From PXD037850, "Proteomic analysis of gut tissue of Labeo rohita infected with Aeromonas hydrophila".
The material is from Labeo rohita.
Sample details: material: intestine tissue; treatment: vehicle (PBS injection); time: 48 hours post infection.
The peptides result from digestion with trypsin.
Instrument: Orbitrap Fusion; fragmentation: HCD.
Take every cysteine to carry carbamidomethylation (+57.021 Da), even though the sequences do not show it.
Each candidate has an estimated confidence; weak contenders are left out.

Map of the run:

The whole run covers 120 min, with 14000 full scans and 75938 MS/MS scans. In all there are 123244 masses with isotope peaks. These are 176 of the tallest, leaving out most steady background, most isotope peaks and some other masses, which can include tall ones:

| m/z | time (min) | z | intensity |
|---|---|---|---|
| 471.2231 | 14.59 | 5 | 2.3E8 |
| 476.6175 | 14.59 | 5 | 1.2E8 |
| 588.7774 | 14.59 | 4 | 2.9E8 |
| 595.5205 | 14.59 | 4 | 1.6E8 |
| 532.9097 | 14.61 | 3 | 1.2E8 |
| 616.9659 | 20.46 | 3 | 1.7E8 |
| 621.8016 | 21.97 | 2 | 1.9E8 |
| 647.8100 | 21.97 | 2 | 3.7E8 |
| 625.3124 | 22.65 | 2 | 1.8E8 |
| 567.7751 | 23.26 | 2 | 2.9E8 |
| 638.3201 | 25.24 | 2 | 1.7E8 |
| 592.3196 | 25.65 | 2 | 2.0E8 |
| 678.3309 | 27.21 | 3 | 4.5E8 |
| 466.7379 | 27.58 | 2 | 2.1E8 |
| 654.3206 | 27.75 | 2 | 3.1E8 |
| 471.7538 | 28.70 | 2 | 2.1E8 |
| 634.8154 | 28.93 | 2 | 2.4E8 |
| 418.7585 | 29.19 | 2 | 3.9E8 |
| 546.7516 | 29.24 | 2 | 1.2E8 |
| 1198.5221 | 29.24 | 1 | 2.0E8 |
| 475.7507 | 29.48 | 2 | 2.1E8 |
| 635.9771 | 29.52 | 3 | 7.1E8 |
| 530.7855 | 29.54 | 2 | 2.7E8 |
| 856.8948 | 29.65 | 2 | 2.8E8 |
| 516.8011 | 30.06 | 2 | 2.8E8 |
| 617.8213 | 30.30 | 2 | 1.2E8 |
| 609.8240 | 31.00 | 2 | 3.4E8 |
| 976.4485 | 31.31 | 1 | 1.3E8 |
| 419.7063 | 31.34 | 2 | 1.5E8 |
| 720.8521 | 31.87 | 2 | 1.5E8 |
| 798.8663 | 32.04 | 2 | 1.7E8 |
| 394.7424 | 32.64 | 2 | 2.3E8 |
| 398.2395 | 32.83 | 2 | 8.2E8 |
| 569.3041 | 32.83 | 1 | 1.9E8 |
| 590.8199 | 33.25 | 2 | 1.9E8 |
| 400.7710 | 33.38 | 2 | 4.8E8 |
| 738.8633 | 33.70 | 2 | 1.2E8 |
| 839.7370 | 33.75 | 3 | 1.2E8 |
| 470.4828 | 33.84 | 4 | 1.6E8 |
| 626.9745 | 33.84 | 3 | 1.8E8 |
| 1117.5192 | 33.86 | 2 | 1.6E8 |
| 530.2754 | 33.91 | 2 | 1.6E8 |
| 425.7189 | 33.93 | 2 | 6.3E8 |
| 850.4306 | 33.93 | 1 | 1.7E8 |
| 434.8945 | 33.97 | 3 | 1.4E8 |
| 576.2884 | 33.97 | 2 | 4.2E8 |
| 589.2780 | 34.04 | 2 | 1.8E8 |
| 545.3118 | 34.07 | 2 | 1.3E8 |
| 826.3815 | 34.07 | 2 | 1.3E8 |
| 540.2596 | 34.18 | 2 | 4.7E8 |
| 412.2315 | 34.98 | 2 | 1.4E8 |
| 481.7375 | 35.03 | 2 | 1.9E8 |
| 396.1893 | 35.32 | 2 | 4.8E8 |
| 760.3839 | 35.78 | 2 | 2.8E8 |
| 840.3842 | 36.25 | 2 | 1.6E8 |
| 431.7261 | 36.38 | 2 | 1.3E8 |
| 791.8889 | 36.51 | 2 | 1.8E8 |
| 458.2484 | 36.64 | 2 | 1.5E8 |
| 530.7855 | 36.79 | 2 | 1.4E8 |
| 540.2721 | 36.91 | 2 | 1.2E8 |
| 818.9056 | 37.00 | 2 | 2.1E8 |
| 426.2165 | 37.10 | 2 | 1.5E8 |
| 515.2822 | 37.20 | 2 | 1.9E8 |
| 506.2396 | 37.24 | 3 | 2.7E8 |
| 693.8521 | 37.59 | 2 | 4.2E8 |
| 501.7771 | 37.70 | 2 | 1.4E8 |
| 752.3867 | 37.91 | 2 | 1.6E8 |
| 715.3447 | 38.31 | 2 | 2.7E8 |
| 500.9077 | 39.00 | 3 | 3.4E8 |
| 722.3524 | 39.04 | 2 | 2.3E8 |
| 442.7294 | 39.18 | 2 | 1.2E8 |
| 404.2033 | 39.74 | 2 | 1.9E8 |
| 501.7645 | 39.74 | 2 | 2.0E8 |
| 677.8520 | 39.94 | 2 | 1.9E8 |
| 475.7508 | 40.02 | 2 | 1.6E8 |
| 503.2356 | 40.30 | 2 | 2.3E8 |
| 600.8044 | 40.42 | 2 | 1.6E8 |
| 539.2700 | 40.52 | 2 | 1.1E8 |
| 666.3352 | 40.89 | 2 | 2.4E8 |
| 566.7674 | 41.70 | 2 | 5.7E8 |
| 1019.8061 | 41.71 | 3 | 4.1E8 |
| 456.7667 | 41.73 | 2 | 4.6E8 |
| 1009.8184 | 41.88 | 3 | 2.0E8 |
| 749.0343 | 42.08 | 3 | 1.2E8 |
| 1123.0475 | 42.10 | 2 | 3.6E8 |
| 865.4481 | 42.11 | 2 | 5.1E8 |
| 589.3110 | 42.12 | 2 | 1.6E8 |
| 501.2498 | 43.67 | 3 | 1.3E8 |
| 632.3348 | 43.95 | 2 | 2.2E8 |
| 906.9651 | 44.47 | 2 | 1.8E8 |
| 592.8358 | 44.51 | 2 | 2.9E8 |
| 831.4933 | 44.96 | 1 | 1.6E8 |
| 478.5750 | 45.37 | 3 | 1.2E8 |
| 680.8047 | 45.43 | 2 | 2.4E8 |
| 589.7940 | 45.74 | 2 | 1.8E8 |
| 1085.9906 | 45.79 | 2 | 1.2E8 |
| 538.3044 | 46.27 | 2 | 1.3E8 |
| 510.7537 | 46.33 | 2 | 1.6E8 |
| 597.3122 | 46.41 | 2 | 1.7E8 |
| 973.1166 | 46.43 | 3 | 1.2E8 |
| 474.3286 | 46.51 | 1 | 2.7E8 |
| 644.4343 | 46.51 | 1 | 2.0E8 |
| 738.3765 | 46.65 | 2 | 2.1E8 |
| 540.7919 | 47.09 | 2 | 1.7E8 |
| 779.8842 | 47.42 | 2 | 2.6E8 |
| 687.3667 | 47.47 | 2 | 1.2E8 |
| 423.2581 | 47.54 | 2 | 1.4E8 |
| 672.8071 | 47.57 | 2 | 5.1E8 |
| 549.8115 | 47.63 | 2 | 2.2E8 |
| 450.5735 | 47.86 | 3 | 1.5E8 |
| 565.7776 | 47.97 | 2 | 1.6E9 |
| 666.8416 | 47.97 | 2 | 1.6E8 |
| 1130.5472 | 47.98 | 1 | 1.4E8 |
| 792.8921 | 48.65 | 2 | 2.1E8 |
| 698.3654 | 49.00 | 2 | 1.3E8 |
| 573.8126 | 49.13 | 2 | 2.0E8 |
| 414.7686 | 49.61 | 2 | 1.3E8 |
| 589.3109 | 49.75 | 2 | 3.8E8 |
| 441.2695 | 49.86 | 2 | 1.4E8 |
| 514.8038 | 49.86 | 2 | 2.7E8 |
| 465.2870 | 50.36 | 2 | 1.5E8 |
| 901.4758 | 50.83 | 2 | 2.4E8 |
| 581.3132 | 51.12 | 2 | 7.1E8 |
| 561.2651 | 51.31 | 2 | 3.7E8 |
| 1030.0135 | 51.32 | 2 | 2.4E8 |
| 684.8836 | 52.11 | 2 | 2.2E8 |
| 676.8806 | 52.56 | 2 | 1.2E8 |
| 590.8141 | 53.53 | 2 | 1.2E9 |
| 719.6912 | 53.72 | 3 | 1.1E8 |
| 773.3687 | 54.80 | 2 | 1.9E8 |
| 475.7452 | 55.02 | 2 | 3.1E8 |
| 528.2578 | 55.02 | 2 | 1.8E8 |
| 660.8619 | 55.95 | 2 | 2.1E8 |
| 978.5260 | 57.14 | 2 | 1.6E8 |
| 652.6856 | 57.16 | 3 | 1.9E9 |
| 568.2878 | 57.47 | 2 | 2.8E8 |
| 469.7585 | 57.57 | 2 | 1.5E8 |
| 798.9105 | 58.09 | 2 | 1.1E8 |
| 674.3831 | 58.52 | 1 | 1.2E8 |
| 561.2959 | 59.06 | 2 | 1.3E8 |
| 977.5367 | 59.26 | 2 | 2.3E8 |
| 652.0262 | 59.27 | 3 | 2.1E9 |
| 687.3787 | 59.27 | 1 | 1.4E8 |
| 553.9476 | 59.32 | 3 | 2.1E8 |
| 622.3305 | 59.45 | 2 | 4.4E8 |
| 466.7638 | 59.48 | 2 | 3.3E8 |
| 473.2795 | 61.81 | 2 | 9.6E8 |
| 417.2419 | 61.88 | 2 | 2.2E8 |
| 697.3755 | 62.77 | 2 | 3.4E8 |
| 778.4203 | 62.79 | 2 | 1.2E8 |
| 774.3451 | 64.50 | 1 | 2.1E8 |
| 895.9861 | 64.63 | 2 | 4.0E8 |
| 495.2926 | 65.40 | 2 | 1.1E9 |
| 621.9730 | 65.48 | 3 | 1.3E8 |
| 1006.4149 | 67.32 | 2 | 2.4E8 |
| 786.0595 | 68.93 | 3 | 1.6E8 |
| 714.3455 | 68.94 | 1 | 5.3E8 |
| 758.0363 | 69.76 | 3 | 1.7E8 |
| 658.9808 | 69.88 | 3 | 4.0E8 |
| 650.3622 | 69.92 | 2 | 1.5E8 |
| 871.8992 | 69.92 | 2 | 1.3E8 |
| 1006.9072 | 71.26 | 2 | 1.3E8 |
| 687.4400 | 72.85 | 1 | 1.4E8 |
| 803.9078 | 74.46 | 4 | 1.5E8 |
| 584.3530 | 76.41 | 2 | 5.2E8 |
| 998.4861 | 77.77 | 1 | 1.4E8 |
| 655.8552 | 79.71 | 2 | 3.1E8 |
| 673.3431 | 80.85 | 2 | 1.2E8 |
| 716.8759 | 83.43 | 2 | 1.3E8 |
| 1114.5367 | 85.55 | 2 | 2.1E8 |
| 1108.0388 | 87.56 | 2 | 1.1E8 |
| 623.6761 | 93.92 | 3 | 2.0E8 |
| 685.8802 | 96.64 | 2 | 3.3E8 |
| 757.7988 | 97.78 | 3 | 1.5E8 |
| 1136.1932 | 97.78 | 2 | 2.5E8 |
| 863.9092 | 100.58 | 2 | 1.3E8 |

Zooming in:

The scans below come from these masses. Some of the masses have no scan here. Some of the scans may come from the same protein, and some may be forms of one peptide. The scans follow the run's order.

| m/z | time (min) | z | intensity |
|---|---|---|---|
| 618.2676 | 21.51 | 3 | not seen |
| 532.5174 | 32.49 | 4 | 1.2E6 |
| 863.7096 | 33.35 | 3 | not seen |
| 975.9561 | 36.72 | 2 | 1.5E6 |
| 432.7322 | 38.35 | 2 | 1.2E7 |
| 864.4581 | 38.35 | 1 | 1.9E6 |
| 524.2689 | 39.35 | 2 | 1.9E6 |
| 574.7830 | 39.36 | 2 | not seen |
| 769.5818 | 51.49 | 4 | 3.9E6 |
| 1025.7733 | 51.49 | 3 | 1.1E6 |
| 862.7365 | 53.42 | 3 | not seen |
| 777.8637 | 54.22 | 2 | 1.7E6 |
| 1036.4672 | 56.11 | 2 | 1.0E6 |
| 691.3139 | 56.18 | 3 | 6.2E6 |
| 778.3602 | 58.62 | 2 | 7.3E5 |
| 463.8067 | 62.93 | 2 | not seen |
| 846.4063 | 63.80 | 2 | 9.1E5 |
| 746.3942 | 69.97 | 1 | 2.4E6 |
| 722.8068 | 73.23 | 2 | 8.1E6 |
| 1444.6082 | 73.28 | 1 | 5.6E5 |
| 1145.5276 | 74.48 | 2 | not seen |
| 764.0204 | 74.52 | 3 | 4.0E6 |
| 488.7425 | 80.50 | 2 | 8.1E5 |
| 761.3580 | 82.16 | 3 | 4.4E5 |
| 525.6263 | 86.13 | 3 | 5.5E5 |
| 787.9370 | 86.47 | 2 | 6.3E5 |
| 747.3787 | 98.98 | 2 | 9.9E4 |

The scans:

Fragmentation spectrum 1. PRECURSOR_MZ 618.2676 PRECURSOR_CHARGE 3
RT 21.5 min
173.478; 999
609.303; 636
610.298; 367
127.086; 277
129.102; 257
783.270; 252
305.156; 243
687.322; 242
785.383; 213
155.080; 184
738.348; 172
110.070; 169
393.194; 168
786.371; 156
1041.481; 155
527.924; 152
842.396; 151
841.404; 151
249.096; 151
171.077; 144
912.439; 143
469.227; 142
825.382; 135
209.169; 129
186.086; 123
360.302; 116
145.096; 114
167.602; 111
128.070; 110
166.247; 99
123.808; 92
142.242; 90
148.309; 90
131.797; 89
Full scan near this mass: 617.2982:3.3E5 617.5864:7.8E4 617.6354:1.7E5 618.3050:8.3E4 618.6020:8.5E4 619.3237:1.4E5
Peak labels: 110.07 imm(H), 249.10 b2-NH3, 305.16 y5 2+, 609.30 y5, 738.35 y6, 783.27 b7-NH3, 825.38 y7
Sequences that fit:
- QHSTACDLDSEPAHER - 0.60

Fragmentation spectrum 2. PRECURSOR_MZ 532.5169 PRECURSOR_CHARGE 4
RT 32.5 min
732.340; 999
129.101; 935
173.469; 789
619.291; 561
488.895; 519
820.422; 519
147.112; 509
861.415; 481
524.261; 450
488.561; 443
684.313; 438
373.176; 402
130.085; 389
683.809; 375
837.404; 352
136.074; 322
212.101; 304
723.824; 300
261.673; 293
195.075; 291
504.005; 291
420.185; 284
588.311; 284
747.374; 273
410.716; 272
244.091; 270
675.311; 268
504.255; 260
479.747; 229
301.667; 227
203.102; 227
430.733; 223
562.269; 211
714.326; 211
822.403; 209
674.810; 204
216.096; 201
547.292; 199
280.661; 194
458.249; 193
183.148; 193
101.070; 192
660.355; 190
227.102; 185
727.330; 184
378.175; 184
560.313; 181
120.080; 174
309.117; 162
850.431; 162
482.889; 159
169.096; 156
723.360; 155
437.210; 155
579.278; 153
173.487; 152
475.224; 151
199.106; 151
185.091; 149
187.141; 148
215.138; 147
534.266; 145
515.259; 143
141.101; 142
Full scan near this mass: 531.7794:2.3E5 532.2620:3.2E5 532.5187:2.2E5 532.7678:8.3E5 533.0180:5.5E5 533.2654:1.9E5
Peak labels: 129.10 y1-H2O, 130.09 y1-NH3, 136.07 imm(Y), 147.11 y1, 195.08 b2-NH3, 212.10 b2, 309.12 b3-NH3, 437.21 b4-NH3, 488.56 y12 3+, 488.90 y12 3+ iso1, 504.01 y17 4+, 504.26 y17 4+ iso1, 534.27 b5-NH3, 562.27 y9 2+, 619.29 y10 2+, 674.81 y11-H2O 2+, 675.31 y11-H2O 2+ iso1, 683.81 y11 2+, 684.31 y11 2+ iso1, 723.82 y12-NH3 2+, 732.34 y12 2+, 837.40 y14 2+
Sequences that fit:
- NPNKPLPENNEEYRDAVK - 0.90

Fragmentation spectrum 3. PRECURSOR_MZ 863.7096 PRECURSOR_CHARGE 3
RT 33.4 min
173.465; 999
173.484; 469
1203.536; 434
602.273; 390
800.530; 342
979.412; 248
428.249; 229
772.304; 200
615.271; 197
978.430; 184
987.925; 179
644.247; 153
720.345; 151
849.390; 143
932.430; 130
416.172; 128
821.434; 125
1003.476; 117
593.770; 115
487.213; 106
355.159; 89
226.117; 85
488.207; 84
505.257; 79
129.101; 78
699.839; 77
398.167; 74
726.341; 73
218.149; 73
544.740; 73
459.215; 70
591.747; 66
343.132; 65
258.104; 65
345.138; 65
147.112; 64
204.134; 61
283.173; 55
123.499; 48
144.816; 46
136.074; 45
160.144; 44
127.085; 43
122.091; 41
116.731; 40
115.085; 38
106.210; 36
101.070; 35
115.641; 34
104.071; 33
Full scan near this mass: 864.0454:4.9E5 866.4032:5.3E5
Peak labels: 101.07 imm(Q), 115.09 a2, 129.10 y1-H2O, 147.11 y1, 218.15 y2, 226.12 QP internal, 258.10 b3, 345.14 b4, 355.16 PQE internal, 398.17 b5-H2O, 416.17 b5, 459.22 a6, 487.21 b6, 505.26 y5, 544.74 y10-H2O 2+, 593.77 y11-NH3 2+, 602.27 y11 2+, 615.27 b7, 720.35 y7, 849.39 y8, 978.43 y9, 979.41 y19-NH3 2+, 987.93 y19 2+, 1203.54 y11
Sequences that fit:
- AADSAAQPASASDDQPQEESQSAEAK - 0.90

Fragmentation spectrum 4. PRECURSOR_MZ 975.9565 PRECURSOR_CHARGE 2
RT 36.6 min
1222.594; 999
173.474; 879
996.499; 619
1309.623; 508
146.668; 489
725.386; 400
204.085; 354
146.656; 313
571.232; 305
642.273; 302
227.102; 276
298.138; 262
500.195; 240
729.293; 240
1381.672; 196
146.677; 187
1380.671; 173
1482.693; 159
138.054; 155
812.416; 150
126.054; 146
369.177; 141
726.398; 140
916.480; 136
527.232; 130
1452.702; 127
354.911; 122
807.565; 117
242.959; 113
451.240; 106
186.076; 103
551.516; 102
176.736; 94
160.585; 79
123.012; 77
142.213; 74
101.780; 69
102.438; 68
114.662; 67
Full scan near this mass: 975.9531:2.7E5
Peak labels: 227.10 PE internal, 298.14 PEA internal, 500.20 b5, 571.23 b6, 642.27 b7, 725.39 y8, 729.29 b8, 812.42 y9, 996.50 y11, 1222.59 y13, 1309.62 y14, 1380.67 y15, 1381.67 y15 iso1
Sequences that fit:
- SDPEAAASPEPSSPPAAGGQK - 0.90

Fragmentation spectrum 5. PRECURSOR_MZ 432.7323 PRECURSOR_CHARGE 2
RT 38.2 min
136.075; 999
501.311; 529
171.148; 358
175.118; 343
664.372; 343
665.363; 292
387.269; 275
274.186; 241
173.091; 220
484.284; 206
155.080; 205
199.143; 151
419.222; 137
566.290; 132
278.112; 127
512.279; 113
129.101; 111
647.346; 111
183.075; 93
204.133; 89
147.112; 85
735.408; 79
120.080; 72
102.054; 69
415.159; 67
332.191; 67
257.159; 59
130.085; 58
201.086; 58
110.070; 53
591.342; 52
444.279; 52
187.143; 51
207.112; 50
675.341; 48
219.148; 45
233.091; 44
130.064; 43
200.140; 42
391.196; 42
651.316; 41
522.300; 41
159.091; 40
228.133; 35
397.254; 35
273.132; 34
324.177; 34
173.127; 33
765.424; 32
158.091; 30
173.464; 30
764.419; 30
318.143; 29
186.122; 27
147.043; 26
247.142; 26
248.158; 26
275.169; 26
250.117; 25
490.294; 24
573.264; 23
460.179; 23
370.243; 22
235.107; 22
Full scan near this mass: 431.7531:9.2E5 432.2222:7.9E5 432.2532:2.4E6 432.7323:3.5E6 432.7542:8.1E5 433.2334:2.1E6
Peak labels: 102.05 a1, 136.08 imm(Y), 158.09 y1-NH3, 173.09 a2, 175.12 y1, 183.08 b2-H2O, 200.14 NL-CO internal, 201.09 b2, 207.11 AY-CO internal, 228.13 NL internal, 235.11 AY internal, 250.12 YN-CO internal, 257.16 y2-NH3, 274.19 y2, 278.11 YN internal, 324.18 y5-NH3 2+, 370.24 y3-NH3, 387.27 y3, 391.20 YNL internal, 460.18 b4-H2O, 484.28 y4-NH3, 501.31 y4, 573.26 b5-H2O, 647.35 y5-NH3, 664.37 y5, 735.41 y6
Sequences that fit:
- EAYNLVR - 0.99

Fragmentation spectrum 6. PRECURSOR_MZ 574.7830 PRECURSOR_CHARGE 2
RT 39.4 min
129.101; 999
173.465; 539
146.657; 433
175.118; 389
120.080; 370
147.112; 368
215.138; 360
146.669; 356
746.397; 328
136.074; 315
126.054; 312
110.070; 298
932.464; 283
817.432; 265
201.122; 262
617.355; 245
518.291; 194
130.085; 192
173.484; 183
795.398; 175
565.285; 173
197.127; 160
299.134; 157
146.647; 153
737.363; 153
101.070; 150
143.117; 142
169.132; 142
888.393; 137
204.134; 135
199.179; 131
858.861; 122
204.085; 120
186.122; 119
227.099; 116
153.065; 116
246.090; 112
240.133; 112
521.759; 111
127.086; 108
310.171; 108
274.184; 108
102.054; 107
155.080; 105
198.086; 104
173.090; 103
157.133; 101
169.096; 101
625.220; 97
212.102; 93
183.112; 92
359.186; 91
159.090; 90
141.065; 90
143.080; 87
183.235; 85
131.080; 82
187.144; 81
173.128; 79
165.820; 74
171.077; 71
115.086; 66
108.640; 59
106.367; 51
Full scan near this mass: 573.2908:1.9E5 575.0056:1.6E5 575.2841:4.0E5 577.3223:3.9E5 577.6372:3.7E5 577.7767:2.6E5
Peak labels: no ion series assigned
Sequences that fit: no peptide assigned

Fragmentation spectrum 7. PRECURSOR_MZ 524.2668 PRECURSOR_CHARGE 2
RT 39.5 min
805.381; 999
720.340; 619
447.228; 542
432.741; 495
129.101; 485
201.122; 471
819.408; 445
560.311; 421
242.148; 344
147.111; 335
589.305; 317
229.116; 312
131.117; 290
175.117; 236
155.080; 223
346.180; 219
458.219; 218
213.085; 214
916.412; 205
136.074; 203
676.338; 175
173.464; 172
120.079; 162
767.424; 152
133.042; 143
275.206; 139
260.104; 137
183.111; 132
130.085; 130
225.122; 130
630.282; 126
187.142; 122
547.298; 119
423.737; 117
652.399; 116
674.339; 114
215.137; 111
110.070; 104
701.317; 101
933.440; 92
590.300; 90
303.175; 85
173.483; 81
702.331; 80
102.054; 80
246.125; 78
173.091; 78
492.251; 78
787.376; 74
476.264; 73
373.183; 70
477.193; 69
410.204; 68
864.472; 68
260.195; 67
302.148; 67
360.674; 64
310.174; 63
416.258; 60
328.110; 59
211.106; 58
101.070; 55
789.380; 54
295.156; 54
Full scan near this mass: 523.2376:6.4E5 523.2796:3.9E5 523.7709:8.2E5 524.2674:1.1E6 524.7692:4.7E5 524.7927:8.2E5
Peak labels: 102.05 a1, 133.04 imm(C(cam)), 175.12 y1, 201.12 a2, 211.11 b2-H2O, 229.12 b2, 310.17 b3-H2O, 346.18 y4, 360.67 y7 2+, 410.20 y8 2+, 447.23 y5, 560.31 y6, 702.33 y7-H2O, 720.34 y7, 819.41 y8
Sequences that fit:
- EVVCLTGGGR - 0.95
Likely co-fragmented peptide: LQEEMLQR (2+), giving 242.15 b2, 303.18 y2, 416.26 y3, 547.30 y4, 676.34 y5, 805.38 y6, 933.44 y7

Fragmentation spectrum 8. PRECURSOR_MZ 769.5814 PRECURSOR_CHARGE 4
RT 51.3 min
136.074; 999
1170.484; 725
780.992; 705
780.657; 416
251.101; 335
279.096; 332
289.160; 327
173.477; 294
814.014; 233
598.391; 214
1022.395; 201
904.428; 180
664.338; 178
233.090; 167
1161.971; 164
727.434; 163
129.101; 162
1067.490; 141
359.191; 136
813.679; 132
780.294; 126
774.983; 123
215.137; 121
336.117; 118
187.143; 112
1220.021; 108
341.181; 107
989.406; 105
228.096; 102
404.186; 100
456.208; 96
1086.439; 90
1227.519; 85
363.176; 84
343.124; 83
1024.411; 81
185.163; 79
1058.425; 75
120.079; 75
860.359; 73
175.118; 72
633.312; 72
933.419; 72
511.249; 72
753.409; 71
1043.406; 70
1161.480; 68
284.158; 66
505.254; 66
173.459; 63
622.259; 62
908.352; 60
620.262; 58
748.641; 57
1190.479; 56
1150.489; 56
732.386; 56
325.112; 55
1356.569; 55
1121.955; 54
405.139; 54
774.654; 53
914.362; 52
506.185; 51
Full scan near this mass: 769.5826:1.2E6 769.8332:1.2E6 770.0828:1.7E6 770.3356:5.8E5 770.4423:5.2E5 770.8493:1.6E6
Peak labels: 120.08 imm(F), 136.07 imm(Y), 175.12 y1, 187.14 TI-CO internal, 215.14 TI internal, 251.10 a2, 279.10 b2, 289.16 y2, 336.12 b3, 359.19 GSTI internal, 363.18 PAGH internal, 404.19 y3, 405.14 b4-H2O, 506.19 b5-H2O, 620.26 y5, 780.29 y6, 780.66 y20 3+, 780.99 y20 3+ iso1, 813.68 y21 3+, 814.01 y21 3+ iso1, 904.43 b9, 908.35 y7, 989.41 y16 2+, 1022.40 y8, 1086.44 y18 2+, 1121.96 y19 2+, 1150.49 y9, 1161.48 y20-H2O 2+, 1161.97 y20-NH3 2+, 1170.48 y20 2+, 1220.02 y21 2+
Sequences that fit:
- YDGSTIVPAGHGSDYEEFKNQCTDDNR - 0.99

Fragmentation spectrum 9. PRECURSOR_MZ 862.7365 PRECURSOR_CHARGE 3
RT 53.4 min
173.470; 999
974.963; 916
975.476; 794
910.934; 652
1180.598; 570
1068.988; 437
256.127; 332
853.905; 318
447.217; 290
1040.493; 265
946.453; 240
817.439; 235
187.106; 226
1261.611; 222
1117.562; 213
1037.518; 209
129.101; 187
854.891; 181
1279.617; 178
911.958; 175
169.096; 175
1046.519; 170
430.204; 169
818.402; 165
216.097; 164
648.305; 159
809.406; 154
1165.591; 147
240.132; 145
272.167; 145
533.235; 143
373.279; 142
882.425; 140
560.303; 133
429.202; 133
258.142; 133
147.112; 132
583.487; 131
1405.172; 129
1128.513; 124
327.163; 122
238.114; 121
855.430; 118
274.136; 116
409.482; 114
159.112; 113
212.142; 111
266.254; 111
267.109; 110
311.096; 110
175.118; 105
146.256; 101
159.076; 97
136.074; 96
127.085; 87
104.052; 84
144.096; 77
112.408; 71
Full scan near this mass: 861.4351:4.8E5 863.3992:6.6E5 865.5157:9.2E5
Peak labels: no ion series assigned
Sequences that fit: unassigned

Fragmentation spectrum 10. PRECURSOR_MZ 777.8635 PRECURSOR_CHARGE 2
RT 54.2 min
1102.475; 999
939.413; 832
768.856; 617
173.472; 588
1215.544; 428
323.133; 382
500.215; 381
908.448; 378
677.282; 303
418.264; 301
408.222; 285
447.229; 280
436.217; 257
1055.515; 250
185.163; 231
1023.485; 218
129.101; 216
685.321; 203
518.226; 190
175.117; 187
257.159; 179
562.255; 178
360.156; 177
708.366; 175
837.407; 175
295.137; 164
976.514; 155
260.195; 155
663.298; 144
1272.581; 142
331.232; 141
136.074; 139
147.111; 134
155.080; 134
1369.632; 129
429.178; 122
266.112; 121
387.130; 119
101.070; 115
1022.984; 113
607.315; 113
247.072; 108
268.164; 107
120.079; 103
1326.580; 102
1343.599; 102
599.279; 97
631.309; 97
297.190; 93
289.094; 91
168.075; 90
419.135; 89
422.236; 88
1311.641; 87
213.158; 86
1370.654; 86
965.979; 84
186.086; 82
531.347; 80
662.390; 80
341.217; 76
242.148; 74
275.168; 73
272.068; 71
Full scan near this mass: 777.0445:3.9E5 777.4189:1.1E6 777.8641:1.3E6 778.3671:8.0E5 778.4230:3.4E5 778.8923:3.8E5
Peak labels: 101.07 a1, 136.07 imm(Y), 155.08 GP internal, 168.08 b2-H2O, 175.12 y1, 186.09 b2, 266.11 b3-NH3, 268.16 PGL internal, 323.13 b4-NH3, 436.22 b5-NH3, 447.23 y4, 562.26 y5, 599.28 b6-NH3, 677.28 y6, 685.32 y12 2+, 768.86 parent-H2O 2+, 939.41 y8, 1102.48 y9, 1272.58 y11, 1369.63 y12
Sequences that fit:
- QGPGLYYVDDNGTR - 0.99

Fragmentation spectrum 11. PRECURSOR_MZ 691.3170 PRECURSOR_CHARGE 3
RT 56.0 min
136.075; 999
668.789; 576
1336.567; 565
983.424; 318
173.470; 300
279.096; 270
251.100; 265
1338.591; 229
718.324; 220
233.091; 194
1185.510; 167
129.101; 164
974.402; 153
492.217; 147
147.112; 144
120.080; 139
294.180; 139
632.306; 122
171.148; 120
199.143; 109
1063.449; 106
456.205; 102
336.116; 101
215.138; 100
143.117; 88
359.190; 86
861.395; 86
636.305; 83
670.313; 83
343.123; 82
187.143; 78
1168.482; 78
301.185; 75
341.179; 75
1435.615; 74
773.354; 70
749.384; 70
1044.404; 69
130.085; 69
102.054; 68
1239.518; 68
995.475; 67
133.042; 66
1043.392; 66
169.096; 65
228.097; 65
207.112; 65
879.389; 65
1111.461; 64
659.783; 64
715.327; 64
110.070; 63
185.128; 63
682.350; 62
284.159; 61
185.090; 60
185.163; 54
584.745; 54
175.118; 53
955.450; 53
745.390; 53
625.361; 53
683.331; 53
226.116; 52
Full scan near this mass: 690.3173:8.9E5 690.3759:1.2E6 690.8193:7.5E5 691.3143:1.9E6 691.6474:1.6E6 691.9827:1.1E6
Relative to scan 8, the neutral mass is about 1003.37 Da lighter. Recurring here: scan 8's b2 and b3. Shifted by that mass, divided by the ion's charge: that scan's y18 2+ to 584.75 (y10 2+ here), y20 2+ to 668.79 (y12 2+ here), y21 2+ to 718.32 (y13 2+ here).
Peak labels: 102.05 imm(E), 110.07 imm(H), 120.08 imm(F), 129.10 y1-H2O, 130.09 y1-NH3, 136.08 imm(Y), 147.11 y1, 169.10 PA internal, 187.14 TI-CO internal, 215.14 TI internal, 226.12 PAG internal, 251.10 a2, 279.10 b2, 294.18 y2, 336.12 b3, 359.19 GSTI internal, 584.75 y10 2+, 659.78 y12-H2O 2+, 668.79 y12 2+, 715.33 y5, 718.32 y13 2+, 974.40 y8, 1111.46 y9, 1168.48 y10, 1239.52 y11, 1336.57 y12
Sequences that fit:
- YDGSTIVPAGHGSDYEEFK - 0.90

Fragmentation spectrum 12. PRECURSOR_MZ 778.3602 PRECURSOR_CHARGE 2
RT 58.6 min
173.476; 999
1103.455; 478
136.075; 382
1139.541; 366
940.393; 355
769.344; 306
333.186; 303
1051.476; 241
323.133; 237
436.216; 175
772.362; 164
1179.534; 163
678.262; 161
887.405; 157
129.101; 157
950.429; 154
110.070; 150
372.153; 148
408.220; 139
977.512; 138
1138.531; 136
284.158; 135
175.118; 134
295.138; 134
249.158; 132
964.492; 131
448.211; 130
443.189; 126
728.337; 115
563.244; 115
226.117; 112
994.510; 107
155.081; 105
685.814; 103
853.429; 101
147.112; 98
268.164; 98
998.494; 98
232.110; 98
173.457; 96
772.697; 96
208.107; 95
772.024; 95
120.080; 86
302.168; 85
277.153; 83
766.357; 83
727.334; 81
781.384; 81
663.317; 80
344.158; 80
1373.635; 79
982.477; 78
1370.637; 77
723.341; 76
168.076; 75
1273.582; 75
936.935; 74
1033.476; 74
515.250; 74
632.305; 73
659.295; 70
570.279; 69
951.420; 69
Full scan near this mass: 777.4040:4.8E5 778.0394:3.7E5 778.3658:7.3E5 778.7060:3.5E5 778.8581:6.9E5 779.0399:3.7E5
Peak labels: 136.08 imm(Y), 168.08 b2-H2O, 175.12 y1, 268.16 PGL internal, 323.13 b4-NH3, 333.19 y3, 436.22 b5-NH3, 448.21 y4, 563.24 y5, 678.26 y6, 685.81 y12 2+, 769.34 parent-H2O 2+, 940.39 y8, 1103.46 y9, 1273.58 y11
Sequences that fit:
- QGPGLYYVDDDGTR - 0.90

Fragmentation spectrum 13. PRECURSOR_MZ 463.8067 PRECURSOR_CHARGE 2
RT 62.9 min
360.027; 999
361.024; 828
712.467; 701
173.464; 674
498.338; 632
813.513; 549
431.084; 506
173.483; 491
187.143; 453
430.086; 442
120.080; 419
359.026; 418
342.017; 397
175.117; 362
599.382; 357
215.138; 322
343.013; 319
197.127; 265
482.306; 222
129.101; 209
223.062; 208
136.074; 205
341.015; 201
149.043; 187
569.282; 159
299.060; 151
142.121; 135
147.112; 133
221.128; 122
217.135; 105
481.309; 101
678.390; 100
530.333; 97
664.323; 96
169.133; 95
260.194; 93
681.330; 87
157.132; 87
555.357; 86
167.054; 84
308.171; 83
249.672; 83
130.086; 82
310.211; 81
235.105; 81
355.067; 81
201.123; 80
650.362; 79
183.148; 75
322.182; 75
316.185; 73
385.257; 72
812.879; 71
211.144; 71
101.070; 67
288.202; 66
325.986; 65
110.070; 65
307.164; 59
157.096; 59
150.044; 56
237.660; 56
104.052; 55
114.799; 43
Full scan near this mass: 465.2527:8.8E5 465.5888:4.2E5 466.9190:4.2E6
Peak labels: 175.12 y1, 187.14 a2, 197.13 b2-H2O, 215.14 b2, 249.67 y4 2+, 288.20 y2, 310.21 b3-H2O, 316.19 TLT internal, 481.31 y4-NH3, 498.34 y4, 599.38 y5, 712.47 y6, 813.51 y7
Sequences that fit:
- ITLTPIIR - 0.99

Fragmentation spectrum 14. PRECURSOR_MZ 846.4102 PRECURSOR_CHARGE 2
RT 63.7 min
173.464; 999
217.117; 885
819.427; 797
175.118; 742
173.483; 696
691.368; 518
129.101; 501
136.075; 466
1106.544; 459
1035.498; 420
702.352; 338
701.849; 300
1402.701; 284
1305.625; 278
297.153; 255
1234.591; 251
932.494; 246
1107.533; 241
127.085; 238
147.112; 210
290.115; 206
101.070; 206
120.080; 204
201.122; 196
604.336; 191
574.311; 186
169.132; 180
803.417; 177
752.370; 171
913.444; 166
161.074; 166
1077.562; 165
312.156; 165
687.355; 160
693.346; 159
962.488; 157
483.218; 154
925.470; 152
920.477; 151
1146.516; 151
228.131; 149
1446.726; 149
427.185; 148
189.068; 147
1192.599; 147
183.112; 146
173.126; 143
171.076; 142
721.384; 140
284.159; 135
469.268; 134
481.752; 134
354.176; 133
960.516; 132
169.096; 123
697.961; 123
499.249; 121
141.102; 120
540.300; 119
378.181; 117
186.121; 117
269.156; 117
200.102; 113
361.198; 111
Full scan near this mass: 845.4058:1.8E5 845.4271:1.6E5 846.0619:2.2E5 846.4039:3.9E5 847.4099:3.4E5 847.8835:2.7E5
Peak labels: 101.07 imm(Q), 120.08 imm(F), 129.10 y1-H2O, 147.11 y1, 161.07 a2, 189.07 b2, 201.12 y2-NH3, 290.12 b3, 297.15 PAQ internal, 483.22 PAQAD internal, 574.31 y5, 693.35 y13-NH3 2+, 701.85 y13 2+, 702.35 y13 2+ iso1, 721.38 y6, 752.37 y14 2+, 920.48 y8, 1035.50 y9, 1106.54 y10, 1234.59 y11, 1305.63 y12, 1402.70 y13
Sequences that fit:
- GMTPAQADAQFLENAK - 0.99

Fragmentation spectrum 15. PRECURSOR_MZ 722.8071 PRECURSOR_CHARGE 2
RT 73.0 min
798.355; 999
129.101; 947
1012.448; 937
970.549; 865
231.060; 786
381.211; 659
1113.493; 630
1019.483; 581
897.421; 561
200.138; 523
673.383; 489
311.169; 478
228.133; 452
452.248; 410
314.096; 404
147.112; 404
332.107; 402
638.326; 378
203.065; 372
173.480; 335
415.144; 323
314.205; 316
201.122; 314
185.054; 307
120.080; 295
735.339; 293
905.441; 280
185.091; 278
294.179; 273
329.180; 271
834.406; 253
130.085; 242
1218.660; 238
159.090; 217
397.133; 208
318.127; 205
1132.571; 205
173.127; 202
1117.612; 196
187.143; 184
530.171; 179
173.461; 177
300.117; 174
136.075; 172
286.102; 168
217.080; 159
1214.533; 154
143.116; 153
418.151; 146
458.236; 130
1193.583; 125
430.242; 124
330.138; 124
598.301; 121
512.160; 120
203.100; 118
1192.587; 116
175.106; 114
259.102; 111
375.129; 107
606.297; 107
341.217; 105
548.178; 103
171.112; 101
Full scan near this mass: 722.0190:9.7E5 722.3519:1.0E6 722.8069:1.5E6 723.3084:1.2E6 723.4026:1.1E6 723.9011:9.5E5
Peak labels: 120.08 imm(F), 129.10 y1-H2O, 130.09 y1-NH3, 147.11 y1, 159.09 imm(W), 175.11 TT-CO internal, 185.09 TT-H2O internal, 203.07 a2, 203.10 TT internal, 217.08 DT internal, 231.06 b2, 294.18 y2, 300.12 DTT-H2O internal, 314.10 b3-H2O, 318.13 DTT internal, 332.11 b3, 375.13 DVC internal, 381.21 y3, 415.14 b4-H2O, 418.15 CWA internal, 452.25 y4, 530.17 b5-H2O, 548.18 b5, 638.33 y5, 798.36 y6, 897.42 y7, 1012.45 y8, 1113.49 y9, 1214.53 y10
Sequences that fit:
- DDTTDVCWASFK - 0.99

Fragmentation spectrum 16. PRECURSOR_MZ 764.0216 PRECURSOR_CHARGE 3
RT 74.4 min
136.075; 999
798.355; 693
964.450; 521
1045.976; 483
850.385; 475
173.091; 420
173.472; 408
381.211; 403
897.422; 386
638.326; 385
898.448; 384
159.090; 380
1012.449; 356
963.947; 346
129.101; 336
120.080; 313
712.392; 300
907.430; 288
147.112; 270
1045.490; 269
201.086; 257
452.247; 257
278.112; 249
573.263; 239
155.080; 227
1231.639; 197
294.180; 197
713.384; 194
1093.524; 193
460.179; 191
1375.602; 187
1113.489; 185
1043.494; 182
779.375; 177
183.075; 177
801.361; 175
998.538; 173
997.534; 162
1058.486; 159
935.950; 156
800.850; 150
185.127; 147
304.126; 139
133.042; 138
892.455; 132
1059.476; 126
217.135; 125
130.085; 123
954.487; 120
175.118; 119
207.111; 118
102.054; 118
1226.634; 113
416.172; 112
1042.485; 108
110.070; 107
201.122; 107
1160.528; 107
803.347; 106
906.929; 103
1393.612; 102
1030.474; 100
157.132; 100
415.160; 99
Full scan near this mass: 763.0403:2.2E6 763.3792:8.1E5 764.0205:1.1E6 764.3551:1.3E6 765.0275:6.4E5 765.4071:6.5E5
Against scan 15, the neutral mass is about 845.44 Da heavier. Recurring here: that scan's y2, y3, y4, y5, y6, y7, y8 and y9. Shifted by that mass: that scan's b5 to 1393.61 (b12 here).
Peak labels: 102.05 a1, 120.08 imm(F), 129.10 y1-H2O, 130.09 y1-NH3, 133.04 imm(C(cam)), 136.08 imm(Y), 147.11 y1, 159.09 imm(W), 173.09 a2, 183.08 b2-H2O, 201.09 b2, 278.11 YN internal, 294.18 y2, 381.21 y3, 452.25 y4, 460.18 b4-H2O, 573.26 b5-H2O, 638.33 y5, 798.36 y6, 800.85 y13 2+, 850.39 y14 2+, 897.42 y7, 906.93 y15 2+, 963.95 y16 2+, 964.45 y16 2+ iso1, 1012.45 y8, 1058.49 b9-H2O, 1059.48 b9-NH3, 1113.49 y9, 1375.60 b12-H2O, 1393.61 b12
Sequences that fit:
- EAYNLVRDDTTDVCWASFK - 0.99

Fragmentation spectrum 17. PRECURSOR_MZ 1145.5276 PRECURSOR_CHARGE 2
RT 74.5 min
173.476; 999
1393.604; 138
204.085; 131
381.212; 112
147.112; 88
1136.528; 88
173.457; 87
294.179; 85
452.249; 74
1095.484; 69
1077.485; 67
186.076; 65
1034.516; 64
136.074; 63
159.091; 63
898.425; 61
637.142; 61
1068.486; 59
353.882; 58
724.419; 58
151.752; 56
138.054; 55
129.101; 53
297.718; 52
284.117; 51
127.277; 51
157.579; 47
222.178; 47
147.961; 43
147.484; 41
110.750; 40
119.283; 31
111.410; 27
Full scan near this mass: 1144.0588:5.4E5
Same neutral mass as scan 16, at another charge and at about the same time. Shared peaks include scan 16's b12, y1, y2, y3 and y4.
Peak labels: 129.10 y1-H2O, 136.07 imm(Y), 147.11 y1, 159.09 imm(W), 294.18 y2, 381.21 y3, 452.25 y4, 898.43 y15-NH3 2+, 1095.48 y9-H2O, 1136.53 parent-H2O 2+, 1393.60 b12
Sequences that fit:
- EAYNLVRDDTTDVCWASFK - 0.90

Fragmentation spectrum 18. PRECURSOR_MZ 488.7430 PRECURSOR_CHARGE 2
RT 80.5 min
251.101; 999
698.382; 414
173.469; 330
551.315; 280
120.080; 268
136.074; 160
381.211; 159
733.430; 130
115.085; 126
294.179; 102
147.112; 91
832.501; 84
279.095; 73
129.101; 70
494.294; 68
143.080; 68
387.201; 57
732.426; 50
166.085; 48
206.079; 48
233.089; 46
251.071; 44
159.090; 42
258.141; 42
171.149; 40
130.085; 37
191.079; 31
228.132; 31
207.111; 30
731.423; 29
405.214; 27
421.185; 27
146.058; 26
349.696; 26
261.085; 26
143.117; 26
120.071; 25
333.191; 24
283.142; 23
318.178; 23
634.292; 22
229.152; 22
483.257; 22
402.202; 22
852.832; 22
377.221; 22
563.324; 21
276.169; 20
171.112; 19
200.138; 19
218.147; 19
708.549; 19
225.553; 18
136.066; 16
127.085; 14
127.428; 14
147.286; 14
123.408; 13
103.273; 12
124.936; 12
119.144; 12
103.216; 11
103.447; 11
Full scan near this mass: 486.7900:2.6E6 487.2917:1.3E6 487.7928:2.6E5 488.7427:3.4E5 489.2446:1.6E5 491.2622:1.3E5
Peak labels: 120.08 imm(F), 129.10 y1-H2O, 130.09 y1-NH3, 136.07 imm(Y), 143.12 GL-CO internal, 147.11 y1, 171.11 GL internal, 251.10 a2, 258.14 GLS internal, 261.09 b2-H2O, 276.17 y2-H2O, 279.10 b2, 294.18 y2, 318.18 FGL internal, 349.70 y6 2+, 381.21 y3, 494.29 y4, 551.32 y5, 698.38 y6
Sequences that fit:
- DYFGLSFK - 0.99

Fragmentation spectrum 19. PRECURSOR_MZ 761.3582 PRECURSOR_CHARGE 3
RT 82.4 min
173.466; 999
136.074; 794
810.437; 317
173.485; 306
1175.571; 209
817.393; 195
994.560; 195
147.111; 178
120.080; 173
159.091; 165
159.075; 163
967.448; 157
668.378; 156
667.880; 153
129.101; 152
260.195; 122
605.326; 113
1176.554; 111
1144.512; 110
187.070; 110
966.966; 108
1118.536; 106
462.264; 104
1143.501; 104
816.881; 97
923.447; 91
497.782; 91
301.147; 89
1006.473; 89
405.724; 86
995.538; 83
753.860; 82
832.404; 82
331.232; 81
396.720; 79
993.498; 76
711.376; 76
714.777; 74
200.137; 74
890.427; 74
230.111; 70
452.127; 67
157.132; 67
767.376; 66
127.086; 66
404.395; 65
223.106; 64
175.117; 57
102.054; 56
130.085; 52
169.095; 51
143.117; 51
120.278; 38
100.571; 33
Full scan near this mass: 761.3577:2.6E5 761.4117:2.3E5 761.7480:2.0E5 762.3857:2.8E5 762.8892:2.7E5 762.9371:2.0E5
Peak labels: 102.05 imm(E), 129.10 y1-H2O, 130.09 y1-NH3, 136.07 imm(Y), 147.11 y1, 159.08 a2, 159.09 imm(W), 187.07 b2, 260.20 y2, 301.15 y5-NH3 2+, 767.38 y12 2+, 816.88 y13 2+, 923.45 y16 2+, 966.97 y17 2+, 1006.47 y8, 1143.50 y9, 1144.51 y9 iso1
Sequences that fit:
- DAYSGGVVNLYHMQEDGWIK - 0.90
Likely co-fragmented peptide: RAEGVPTVIAIGSDVDEEILAK (3+), giving 331.23 y3, 711.38 b7, 810.44 b8, 994.56 b10, 1175.57 y11

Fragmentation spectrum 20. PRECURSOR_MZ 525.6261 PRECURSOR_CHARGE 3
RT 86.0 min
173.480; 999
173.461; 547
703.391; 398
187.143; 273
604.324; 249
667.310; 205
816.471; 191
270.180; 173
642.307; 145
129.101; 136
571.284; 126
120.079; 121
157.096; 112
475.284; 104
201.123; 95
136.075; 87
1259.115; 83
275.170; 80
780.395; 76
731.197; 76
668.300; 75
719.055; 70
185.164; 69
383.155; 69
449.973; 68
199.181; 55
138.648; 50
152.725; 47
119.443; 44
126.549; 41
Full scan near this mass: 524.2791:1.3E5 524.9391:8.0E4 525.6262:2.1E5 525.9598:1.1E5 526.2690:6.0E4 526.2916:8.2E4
Peak labels: 129.10 y1-H2O, 187.14 a2, 275.17 y2, 475.28 y4, 604.32 y5, 642.31 b7-H2O, 703.39 y6, 816.47 y7
Sequences that fit:
- TLTSDAAVIVESLQK - 0.90

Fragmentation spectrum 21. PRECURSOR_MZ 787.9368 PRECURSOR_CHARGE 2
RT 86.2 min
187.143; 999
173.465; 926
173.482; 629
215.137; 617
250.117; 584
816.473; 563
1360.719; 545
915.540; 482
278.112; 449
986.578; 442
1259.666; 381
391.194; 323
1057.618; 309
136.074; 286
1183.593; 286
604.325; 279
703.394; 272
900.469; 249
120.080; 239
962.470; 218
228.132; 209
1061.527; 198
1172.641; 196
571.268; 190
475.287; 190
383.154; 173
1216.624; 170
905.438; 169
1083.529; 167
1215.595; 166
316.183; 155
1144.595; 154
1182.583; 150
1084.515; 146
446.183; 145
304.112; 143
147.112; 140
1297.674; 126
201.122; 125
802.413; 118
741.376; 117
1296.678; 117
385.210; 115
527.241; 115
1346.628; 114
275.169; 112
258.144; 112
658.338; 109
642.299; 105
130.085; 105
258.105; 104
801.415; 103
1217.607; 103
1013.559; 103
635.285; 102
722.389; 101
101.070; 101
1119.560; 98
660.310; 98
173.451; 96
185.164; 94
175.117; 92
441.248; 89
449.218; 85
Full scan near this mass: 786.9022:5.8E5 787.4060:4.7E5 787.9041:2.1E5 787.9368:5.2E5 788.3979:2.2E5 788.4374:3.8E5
Same neutral mass as scan 20, at another charge and at about the same time. Shared peaks include that scan's y2, y4, y5, y6 and y7.
Peak labels: 101.07 imm(Q), 130.09 y1-NH3, 147.11 y1, 187.14 a2, 201.12 SL internal, 215.14 b2, 258.11 DAA internal, 258.14 y2-NH3, 275.17 y2, 304.11 TSD internal, 316.18 b3, 385.21 b4-H2O, 475.29 y4, 571.27 b6-H2O, 604.33 y5, 642.30 b7-H2O, 660.31 b7, 703.39 y6, 741.38 b8-H2O, 816.47 y7, 915.54 y8, 986.58 y9, 1057.62 y10, 1172.64 y11, 1259.67 y12, 1360.72 y13
Sequences that fit:
- TLTSDAAVIVESLQK - 0.99

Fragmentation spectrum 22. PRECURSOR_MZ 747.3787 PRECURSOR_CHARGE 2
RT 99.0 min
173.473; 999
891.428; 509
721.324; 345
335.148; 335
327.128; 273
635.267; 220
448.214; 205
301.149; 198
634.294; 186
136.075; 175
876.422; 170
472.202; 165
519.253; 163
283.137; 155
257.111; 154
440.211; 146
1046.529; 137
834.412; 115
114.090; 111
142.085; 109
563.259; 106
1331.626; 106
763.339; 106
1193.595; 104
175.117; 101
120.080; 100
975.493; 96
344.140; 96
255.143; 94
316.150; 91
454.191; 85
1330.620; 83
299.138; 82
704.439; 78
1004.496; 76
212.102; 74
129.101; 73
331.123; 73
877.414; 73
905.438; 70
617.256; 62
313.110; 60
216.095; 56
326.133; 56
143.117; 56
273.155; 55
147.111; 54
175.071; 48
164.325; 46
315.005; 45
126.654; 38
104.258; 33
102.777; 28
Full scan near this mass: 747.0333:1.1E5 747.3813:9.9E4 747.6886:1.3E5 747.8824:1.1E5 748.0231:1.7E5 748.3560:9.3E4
Peak labels: 120.08 imm(F), 129.10 y1-H2O, 147.11 y1, 273.16 a3, 283.14 b3-H2O, 301.15 b3, 448.21 b4, 519.25 b5, 634.29 y6, 763.34 y7, 876.42 y8, 975.49 y9, 1046.53 y10, 1193.60 y11
Sequences that fit:
- (carb)-GSIFAVLESEEAAK - 0.85

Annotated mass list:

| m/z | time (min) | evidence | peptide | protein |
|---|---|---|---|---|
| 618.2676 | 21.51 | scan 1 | QHSTACDLDSEPAHER (uncertain) | Thrombospondin type-1 domain-containing protein 4 (A0ABQ8LYU8), if the peptide is right |
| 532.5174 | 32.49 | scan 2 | NPNKPLPENNEEYRDAVK | Lupus La (A0A498NSJ3) |
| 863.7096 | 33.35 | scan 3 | AADSAAQPASASDDQPQEESQSAEAK | Band 2 isoform X3 (A0A498LCY6) |
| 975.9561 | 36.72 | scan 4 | SDPEAAASPEPSSPPAAGGQK | Band 2 isoform X3 (A0A498LCY6) |
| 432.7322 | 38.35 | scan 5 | EAYNLVR | Coactosin-like protein (A0A498N767) |
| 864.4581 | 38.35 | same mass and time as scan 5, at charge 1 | EAYNLVR | Coactosin-like protein (A0A498N767) |
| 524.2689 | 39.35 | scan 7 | EVVCLTGGGR | Thrombospondin type-1 domain-containing protein 4 (A0ABQ8LYU8) |
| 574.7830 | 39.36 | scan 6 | unlabelled | - |
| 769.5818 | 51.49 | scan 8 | YDGSTIVPAGHGSDYEEFKNQCTDDNR | Coactosin-like protein (A0A498N767) |
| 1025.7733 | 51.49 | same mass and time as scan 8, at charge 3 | YDGSTIVPAGHGSDYEEFKNQCTDDNR | Coactosin-like protein (A0A498N767) |
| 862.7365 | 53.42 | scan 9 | unlabelled | - |
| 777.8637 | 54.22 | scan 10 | QGPGLYYVDDNGTR | a variant or close relative of Proteasome subunit beta type-8 (A0A498P5Y7) |
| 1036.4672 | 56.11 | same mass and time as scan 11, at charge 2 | YDGSTIVPAGHGSDYEEFK | Coactosin-like protein (A0A498N767) |
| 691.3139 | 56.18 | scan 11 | YDGSTIVPAGHGSDYEEFK | Coactosin-like protein (A0A498N767) |
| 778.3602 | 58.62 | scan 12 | QGPGLYYVDDDGTR | Proteasome subunit beta type-8 (A0A498P5Y7) |
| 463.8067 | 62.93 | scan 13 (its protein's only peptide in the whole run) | ITLTPIIR | Myb X isoform X1 (A0A498LT74) (rests on one peptide) |
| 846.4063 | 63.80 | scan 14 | GMTPAQADAQFLENAK | Band 2 isoform X3 (A0A498LCY6) |
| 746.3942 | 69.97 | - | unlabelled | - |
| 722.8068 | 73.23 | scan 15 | DDTTDVCWASFK | Coactosin-like protein (A0A498N767) |
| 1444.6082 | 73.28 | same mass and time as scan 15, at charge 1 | DDTTDVCWASFK | Coactosin-like protein (A0A498N767) |
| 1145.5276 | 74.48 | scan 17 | EAYNLVRDDTTDVCWASFK | Coactosin-like protein (A0A498N767) |
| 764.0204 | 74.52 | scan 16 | EAYNLVRDDTTDVCWASFK | Coactosin-like protein (A0A498N767) |
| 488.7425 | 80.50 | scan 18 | DYFGLSFK | Band 2 isoform X3 (A0A498LCY6) |
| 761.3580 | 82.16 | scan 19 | DAYSGGVVNLYHMQEDGWIK | Proteasome subunit beta type-8 (A0A498P5Y7) |
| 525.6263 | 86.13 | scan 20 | TLTSDAAVIVESLQK | Lupus La (A0A498NSJ3) |
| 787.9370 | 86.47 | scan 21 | TLTSDAAVIVESLQK | Lupus La (A0A498NSJ3) |
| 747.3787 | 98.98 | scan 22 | (carb)-GSIFAVLESEEAAK | Lupus La (A0A498NSJ3) |

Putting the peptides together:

- Scans 2, 20, 21 and 22: 3 peptides of Lupus La (ROHU_003955, A0A498NSJ3). These scans cover residues 57-71, 89-106 and 149-162 of its 400 residues.
- Scans 3, 4, 14 and 18: 4 peptides of Band 2 isoform X3 (ROHU_035537, A0A498LCY6). These scans cover residues 60-106, 313-320 and 440-455 of its 848 residues.
- Scans 5, 8, 11, 15, 16 and 17: 5 peptides of Coactosin-like protein (ROHU_022040, A0A498N767). These scans cover residues 12-57 of its 142 residues.
- Scans 10, 12 and 19: 3 peptides of Proteasome subunit beta type-8 (ROHU_000154, A0A498P5Y7) or of its close relatives.